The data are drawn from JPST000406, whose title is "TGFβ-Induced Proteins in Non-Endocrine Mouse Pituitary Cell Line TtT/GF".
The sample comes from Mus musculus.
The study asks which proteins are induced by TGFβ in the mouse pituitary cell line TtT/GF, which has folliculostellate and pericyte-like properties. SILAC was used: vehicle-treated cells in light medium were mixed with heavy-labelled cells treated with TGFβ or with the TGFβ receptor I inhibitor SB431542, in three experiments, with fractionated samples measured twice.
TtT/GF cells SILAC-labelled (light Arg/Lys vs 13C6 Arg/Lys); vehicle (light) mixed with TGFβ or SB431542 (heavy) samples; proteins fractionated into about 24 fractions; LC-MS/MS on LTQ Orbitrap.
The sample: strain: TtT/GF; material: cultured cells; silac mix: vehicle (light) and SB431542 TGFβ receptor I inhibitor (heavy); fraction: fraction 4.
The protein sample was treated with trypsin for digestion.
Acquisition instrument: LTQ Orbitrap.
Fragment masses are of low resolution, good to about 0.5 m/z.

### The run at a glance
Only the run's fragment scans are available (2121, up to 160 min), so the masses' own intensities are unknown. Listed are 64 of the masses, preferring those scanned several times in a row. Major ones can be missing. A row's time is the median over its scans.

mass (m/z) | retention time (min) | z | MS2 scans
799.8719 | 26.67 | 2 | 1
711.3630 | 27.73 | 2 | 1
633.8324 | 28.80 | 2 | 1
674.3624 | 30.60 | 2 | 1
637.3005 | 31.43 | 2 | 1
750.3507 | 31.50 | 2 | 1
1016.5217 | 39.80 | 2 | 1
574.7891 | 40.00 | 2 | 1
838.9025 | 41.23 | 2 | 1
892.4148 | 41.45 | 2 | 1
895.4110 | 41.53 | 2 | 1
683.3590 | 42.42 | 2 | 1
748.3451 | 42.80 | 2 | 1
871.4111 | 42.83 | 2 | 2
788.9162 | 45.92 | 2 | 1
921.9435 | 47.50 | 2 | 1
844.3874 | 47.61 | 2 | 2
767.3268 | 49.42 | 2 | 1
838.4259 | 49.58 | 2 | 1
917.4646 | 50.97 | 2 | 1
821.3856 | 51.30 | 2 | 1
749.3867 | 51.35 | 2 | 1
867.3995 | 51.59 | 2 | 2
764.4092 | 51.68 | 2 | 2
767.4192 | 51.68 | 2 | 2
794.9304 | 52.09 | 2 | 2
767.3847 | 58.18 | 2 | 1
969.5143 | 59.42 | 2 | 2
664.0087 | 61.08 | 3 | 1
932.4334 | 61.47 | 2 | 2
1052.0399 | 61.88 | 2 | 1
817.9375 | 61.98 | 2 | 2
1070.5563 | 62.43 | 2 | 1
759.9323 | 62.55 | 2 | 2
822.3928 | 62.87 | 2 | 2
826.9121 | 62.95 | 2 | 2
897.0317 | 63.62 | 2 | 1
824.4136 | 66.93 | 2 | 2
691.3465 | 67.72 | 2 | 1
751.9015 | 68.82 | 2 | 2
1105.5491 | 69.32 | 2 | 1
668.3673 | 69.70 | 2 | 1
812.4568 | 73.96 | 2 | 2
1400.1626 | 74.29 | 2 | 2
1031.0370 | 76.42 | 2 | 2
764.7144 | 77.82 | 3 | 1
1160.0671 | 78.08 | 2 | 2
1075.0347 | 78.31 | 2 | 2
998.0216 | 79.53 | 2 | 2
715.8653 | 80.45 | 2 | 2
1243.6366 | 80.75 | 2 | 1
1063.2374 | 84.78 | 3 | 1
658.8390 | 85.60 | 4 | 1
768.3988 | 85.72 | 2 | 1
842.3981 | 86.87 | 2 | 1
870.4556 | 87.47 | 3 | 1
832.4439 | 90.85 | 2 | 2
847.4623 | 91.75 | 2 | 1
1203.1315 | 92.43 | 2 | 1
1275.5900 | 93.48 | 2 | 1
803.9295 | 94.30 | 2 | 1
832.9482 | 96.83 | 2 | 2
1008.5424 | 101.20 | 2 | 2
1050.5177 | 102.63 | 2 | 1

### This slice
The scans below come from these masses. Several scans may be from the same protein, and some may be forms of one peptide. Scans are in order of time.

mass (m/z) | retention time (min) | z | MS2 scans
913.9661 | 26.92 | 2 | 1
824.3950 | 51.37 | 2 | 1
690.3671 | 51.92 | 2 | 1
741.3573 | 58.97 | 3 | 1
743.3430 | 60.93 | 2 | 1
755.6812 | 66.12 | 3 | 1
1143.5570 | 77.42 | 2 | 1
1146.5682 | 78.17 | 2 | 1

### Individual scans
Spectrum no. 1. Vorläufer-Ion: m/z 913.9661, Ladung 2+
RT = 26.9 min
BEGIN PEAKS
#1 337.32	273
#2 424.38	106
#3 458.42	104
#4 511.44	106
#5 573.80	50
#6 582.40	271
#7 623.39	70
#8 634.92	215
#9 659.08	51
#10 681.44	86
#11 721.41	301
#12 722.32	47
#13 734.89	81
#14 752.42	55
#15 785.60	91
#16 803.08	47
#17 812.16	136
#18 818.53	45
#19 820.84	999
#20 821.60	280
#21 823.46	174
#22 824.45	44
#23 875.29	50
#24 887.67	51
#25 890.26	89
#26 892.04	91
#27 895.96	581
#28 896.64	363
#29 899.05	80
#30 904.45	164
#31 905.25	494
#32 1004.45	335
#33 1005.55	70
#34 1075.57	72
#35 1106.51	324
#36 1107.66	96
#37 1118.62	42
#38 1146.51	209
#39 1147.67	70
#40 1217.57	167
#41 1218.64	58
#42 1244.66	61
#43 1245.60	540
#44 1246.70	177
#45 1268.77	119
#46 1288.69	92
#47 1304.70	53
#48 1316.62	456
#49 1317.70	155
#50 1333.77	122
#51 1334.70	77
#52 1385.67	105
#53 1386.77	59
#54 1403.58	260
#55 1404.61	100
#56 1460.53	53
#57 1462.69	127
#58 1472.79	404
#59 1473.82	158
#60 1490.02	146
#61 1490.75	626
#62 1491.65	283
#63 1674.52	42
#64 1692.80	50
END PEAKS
Fragment ions: [(337.32, "y3"), (424.38, "y4"), (511.44, "y5"), (582.40, "y6"), (681.44, "y7"), (752.42, "y8"), (823.46, "y9"), (1106.51, "y12"), (1268.77, "y13"), (634.92, "y13^2+"), (734.89, "y15^2+"), (785.60, "y16^2+"), (820.84, "y17^2+"), (721.41, "b7"), (818.53, "b8"), (875.29, "b9"), (1004.45, "b10"), (1075.57, "b11"), (1146.51, "b12"), (573.80, "b12^2+"), (1245.60, "b13"), (623.39, "b13^2+"), (1316.62, "b14"), (1403.58, "b15"), (1490.75, "b16"), (812.16, "y17-18^2+"), (1385.67, "b15-18"), (1472.79, "b16-18"), (1118.62, "a12"), (1217.57, "a13"), (1288.69, "a14"), (1462.69, "a16"), (905.25, "precursor-18^2+"), (722.32, "b7 iso1"), (824.45, "y9 iso1"), (1005.55, "b10 iso1"), (1107.66, "y12 iso1"), (1147.67, "b12 iso1"), (1246.70, "b13 iso1"), (1317.70, "b14 iso1"), (1404.61, "b15 iso1"), (1473.82, "b16-18 iso1"), (1491.65, "b16 iso1")]
Possible peptides:
1. GEATAER[Label:13C(6)]PGEAAVASSPSK[Label:13C(6)] [near certain]
Source protein: Myristoylated alanine-rich C-kinase substrate (Marcks, P26645)

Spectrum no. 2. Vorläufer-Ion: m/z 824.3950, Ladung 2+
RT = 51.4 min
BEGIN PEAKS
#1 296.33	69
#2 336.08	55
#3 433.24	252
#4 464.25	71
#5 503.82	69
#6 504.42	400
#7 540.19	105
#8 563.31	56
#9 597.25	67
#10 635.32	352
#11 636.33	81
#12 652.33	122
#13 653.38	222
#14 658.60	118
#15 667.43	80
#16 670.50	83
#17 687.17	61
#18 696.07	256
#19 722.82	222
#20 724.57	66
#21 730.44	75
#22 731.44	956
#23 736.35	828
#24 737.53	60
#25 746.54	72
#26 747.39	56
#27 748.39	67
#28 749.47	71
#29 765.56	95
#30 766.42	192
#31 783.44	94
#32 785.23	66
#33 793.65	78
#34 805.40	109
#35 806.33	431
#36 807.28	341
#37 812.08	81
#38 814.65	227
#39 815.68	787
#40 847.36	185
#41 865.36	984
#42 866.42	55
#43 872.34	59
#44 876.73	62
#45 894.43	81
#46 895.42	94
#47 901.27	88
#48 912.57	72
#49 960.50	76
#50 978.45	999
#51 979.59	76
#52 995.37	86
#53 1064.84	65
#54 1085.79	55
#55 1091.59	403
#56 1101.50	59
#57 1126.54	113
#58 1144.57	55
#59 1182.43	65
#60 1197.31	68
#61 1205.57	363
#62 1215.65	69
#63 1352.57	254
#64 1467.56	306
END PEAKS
Fragment ions: [(296.33, "y2"), (433.24, "y3"), (504.42, "y4"), (635.32, "y5"), (736.35, "y6"), (865.36, "y7"), (978.45, "y8"), (1091.59, "y9"), (1205.57, "y10"), (667.43, "y11^2+"), (696.07, "y12^2+"), (731.44, "y13^2+"), (783.44, "b8"), (912.57, "b9"), (1144.57, "b11"), (1215.65, "b12"), (1352.57, "b13"), (1467.56, "b14"), (847.36, "y7-18"), (960.50, "y8-18"), (540.19, "b6-17"), (652.33, "b7-18"), (766.42, "b8-17"), (894.43, "b9-18"), (895.42, "b9-17"), (995.37, "b10-18"), (1126.54, "b11-18"), (815.68, "precursor-18^2+"), (636.33, "y5 iso1"), (737.53, "y6 iso1"), (866.42, "y7 iso1"), (979.59, "y8 iso1")]
Possible peptides:
1. GEAGQNLLETMAHDR[Label:13C(6)] [near certain]
Source protein: E3 SUMO-protein ligase RanBP2 (Ranbp2, Q9ERU9)

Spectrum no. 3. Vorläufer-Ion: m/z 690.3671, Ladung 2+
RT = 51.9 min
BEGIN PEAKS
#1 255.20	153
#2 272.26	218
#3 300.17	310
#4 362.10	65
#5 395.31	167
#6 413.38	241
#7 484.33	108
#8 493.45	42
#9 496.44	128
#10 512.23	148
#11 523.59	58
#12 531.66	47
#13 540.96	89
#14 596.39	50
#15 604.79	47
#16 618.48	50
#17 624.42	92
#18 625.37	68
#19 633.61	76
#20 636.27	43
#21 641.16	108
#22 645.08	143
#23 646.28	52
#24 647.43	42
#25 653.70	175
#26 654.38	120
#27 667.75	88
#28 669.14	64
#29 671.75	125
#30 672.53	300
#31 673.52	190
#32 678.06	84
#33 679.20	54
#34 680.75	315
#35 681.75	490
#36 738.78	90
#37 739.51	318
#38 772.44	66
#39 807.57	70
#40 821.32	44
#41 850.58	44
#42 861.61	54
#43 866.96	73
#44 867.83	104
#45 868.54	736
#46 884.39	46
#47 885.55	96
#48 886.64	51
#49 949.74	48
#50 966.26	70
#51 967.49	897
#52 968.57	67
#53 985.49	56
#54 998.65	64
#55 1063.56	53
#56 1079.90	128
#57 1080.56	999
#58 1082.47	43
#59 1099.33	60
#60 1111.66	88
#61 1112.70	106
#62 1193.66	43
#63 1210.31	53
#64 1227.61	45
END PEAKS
Fragment ions: [(496.44, "y4"), (739.51, "y6"), (868.54, "y7"), (967.49, "y8"), (1080.56, "y9"), (540.96, "y9^2+"), (1193.66, "y10"), (300.17, "b2"), (413.38, "b3"), (512.23, "b4"), (641.16, "b5"), (884.39, "b7"), (985.49, "b8"), (1227.61, "b10"), (850.58, "y7-18"), (1063.56, "y9-17"), (1082.47, "b9-17"), (272.26, "a2"), (395.31, "y3 or b3-18"), (484.33, "a4 or y8^2+"), (681.75, "precursor-18^2+")]
Possible peptides:
1. WLLVENETNQK[Label:13C(6)] [near certain]
Source protein: von Willebrand factor A domain-containing protein 8 (Vwa8, Q8CC88)

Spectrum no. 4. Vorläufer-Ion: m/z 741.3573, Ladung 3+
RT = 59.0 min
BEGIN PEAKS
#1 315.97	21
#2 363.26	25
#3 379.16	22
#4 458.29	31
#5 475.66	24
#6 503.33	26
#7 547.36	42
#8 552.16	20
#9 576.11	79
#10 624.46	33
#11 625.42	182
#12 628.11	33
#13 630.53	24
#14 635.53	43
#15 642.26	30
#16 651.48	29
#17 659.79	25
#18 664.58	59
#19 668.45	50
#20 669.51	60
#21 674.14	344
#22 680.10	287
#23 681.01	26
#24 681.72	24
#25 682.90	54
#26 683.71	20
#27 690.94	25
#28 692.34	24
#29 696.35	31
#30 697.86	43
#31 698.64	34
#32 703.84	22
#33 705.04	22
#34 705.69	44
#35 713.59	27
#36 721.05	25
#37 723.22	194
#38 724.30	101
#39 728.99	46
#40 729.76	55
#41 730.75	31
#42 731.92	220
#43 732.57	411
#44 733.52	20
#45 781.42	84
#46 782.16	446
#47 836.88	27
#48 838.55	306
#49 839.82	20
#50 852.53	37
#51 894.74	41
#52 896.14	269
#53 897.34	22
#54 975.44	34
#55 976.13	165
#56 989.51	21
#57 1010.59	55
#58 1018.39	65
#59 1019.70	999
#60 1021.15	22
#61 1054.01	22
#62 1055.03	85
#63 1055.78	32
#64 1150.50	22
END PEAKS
Fragment ions: [(1150.50, "y10"), (625.42, "y11^2+"), (682.90, "y12^2+"), (732.57, "y13^2+"), (782.16, "y14^2+"), (838.55, "y15^2+"), (896.14, "y16^2+"), (976.13, "y17^2+"), (1019.70, "y18^2+"), (680.10, "y18^3+"), (1055.03, "y19^2+"), (723.22, "y13-18^2+"), (642.26, "b6-18")]
Possible peptides:
1. LASC[Carbamidomethyl]DIVVDVGGEYNPQSHR[Label:13C(6)] [near certain]
Source protein: MYG1 exonuclease (Myg1, Q9JK81)

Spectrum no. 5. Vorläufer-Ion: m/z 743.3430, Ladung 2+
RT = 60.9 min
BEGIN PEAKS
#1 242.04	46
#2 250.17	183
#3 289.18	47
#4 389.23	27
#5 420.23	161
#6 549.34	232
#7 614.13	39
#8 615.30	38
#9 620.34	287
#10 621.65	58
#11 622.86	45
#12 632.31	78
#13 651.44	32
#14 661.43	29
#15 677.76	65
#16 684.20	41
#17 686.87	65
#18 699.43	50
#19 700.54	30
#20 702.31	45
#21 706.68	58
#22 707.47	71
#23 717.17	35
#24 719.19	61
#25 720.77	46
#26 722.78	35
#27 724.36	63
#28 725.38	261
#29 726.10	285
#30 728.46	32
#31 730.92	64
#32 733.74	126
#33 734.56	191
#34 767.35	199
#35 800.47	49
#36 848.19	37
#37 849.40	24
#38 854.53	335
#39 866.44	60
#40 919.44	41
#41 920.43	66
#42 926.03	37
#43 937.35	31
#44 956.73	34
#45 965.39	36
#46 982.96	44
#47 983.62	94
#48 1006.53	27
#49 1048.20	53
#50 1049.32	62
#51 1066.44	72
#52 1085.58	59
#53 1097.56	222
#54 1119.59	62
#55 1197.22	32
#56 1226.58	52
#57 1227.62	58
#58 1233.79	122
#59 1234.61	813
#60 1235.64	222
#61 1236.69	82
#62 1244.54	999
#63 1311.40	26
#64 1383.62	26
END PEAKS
Fragment ions: [(289.18, "y2"), (420.23, "y3"), (549.34, "y4"), (620.34, "y5"), (767.35, "y6"), (854.53, "y7"), (983.62, "y8"), (1097.56, "y9"), (1244.54, "y10"), (686.87, "y11^2+"), (242.04, "b2"), (389.23, "b3"), (632.31, "b5"), (866.44, "b7"), (937.35, "b8"), (1066.44, "b9"), (965.39, "y8-18"), (1226.58, "y10-18"), (1227.62, "y10-17"), (702.31, "b6-17"), (919.44, "b8-18"), (920.43, "b8-17"), (734.56, "precursor-18^2+")]
Possible peptides:
1. IQFNESFAEMNR [near certain]
Source protein: Cytochrome c oxidase subunit 4 isoform 1, mitochondrial (Cox4i1, P19783)

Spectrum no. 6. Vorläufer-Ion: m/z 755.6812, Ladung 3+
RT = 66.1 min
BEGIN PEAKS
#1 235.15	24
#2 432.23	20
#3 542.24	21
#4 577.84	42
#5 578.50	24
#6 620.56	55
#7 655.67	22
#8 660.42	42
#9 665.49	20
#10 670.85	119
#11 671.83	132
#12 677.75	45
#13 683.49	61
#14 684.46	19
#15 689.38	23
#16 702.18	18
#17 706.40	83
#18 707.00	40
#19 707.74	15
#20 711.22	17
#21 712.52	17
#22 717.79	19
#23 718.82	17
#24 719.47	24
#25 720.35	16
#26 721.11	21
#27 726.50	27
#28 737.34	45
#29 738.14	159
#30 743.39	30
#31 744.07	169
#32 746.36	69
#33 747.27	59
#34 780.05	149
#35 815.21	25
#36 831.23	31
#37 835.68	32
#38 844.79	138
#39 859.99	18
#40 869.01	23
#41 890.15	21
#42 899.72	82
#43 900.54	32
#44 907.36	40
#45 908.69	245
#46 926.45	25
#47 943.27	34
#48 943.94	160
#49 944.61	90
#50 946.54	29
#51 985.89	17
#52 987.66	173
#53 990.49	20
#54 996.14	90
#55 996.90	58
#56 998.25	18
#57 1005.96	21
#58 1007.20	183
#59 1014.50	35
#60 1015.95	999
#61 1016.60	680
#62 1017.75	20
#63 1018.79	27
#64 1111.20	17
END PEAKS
Fragment ions: [(946.54, "y8"), (542.24, "y9^2+"), (577.84, "y10^2+"), (670.85, "y11^2+"), (706.40, "y12^2+"), (780.05, "y13^2+"), (844.79, "y14^2+"), (908.69, "y15^2+"), (943.94, "y16^2+"), (987.66, "y17^2+"), (1015.95, "y18^2+"), (235.15, "b2"), (660.42, "b12^2+"), (1007.20, "y18-18^2+"), (671.83, "y18-18^3+"), (689.38, "b7-18"), (907.36, "b9-18"), (899.72, "y15-18^2+ or y15-17^2+")]
Possible peptides:
1. SFGSAQEFAWAHDSSEYAIR[Label:13C(6)] [near certain]
Source protein: Coatomer subunit beta' (Copb2, O55029)

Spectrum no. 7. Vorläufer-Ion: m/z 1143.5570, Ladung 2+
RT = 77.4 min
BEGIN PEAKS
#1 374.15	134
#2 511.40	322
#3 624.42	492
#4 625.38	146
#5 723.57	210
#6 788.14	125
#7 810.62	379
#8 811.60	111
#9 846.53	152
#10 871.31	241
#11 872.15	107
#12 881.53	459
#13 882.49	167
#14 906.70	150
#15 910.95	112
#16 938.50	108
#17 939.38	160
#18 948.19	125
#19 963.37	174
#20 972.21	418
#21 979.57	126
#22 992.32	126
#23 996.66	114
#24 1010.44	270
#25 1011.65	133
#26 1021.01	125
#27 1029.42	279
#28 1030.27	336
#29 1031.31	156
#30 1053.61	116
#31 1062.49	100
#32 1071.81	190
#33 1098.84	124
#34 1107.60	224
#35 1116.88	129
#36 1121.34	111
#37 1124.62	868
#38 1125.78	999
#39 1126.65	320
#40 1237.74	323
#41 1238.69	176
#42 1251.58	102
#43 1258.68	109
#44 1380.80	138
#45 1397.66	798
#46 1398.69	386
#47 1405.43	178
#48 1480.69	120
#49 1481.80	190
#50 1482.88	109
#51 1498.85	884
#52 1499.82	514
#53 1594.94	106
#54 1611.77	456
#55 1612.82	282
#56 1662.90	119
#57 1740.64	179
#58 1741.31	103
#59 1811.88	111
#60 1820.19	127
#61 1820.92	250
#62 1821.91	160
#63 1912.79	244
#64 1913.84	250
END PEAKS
Fragment ions: [(374.15, "y3"), (511.40, "y4"), (624.42, "y5"), (723.57, "y6"), (810.62, "y7"), (881.53, "y8"), (1010.44, "y9"), (1124.62, "y10"), (1237.74, "y11"), (1397.66, "y12"), (1498.85, "y13"), (1611.77, "y14"), (1811.88, "y16"), (906.70, "y16^2+"), (972.21, "y17^2+"), (788.14, "b7"), (1405.43, "b12"), (1662.90, "b15"), (1912.79, "b17"), (1107.60, "y10-17"), (1380.80, "y12-17"), (1480.69, "y13-18"), (1481.80, "y13-17"), (1594.94, "y14-17"), (1258.68, "b11-18"), (871.31, "b8-18 or y15^2+"), (625.38, "y5 iso1"), (811.60, "y7 iso1"), (882.49, "y8 iso1"), (1238.69, "y11 iso1"), (1398.69, "y12 iso1"), (1482.88, "y13-17 iso1"), (1499.82, "y13 iso1"), (1612.82, "y14 iso1"), (1913.84, "b17 iso1")]
Possible peptides:
1. VEDMAELTC[Carbamidomethyl]LNEASVLHNLK [near certain]
Source protein: Myosin-9 (Myh9, Q8VDD5) (or a close relative)

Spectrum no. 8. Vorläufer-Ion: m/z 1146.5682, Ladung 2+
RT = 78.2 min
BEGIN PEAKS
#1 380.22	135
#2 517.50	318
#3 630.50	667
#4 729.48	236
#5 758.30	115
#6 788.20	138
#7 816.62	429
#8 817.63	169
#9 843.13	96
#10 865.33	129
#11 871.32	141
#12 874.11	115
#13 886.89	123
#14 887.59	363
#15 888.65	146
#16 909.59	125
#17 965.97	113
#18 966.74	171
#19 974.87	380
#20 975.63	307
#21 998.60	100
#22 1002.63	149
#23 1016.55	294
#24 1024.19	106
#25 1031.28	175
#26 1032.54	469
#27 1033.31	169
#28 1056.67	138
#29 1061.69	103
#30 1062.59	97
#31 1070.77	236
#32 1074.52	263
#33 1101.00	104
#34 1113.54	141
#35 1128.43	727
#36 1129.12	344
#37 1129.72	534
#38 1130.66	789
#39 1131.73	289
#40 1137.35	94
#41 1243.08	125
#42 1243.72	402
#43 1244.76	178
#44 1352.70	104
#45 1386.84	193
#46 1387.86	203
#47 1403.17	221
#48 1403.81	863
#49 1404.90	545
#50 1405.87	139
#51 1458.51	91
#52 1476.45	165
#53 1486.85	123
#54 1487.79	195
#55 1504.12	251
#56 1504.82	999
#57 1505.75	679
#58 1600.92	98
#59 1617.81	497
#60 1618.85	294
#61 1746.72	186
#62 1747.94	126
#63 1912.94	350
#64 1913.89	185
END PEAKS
Compared with scan 7, this peptide measures about 6.02 Da heavier. Recurring here: that scan's b17. Shifted by that mass: that scan's y3 to 380.22, y4 to 517.50, y5 to 630.50, y6 to 729.48, y7 to 816.62.
Fragment ions: [(380.22, "y3"), (517.50, "y4"), (630.50, "y5"), (729.48, "y6"), (816.62, "y7"), (887.59, "y8"), (1016.55, "y9"), (1130.66, "y10"), (1243.72, "y11"), (1403.81, "y12"), (1504.82, "y13"), (1617.81, "y14"), (874.11, "y15^2+"), (909.59, "y16^2+"), (974.87, "y17^2+"), (1032.54, "y18^2+"), (1912.94, "b17"), (1070.77, "b19^2+"), (998.60, "y9-18"), (1113.54, "y10-17"), (1386.84, "y12-17"), (1486.85, "y13-18"), (1487.79, "y13-17"), (1600.92, "y14-17"), (871.32, "b8-18"), (817.63, "y7 iso1"), (888.65, "y8 iso1"), (1131.73, "y10 iso1"), (1244.76, "y11 iso1"), (1387.86, "y12-17 iso1"), (1404.90, "y12 iso1"), (1505.75, "y13 iso1"), (1618.85, "y14 iso1"), (1913.89, "b17 iso1")]
Possible peptides:
1. VEDMAELTC[Carbamidomethyl]LNEASVLHNLK[Label:13C(6)] [near certain]
Source protein: Myosin-9 (Myh9, Q8VDD5) (or a close relative)

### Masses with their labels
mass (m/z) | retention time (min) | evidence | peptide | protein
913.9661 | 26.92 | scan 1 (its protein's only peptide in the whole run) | GEATAER[Label:13C(6)]PGEAAVASSPSK[Label:13C(6)] | Marcks (rests on one peptide)
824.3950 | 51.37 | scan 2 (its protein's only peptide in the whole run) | GEAGQNLLETMAHDR[Label:13C(6)] | Ranbp2 (rests on one peptide)
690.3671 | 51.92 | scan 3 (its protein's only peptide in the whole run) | WLLVENETNQK[Label:13C(6)] | Vwa8 (rests on one peptide)
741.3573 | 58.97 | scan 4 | LASC[Carbamidomethyl]DIVVDVGGEYNPQSHR[Label:13C(6)] | Myg1
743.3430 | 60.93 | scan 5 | IQFNESFAEMNR | Cox4i1
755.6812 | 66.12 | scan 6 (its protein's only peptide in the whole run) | SFGSAQEFAWAHDSSEYAIR[Label:13C(6)] | Copb2 (rests on one peptide)
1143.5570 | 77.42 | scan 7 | VEDMAELTC[Carbamidomethyl]LNEASVLHNLK | Myh9 (or a close relative)
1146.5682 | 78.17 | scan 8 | VEDMAELTC[Carbamidomethyl]LNEASVLHNLK[Label:13C(6)] | Myh9 (or a close relative)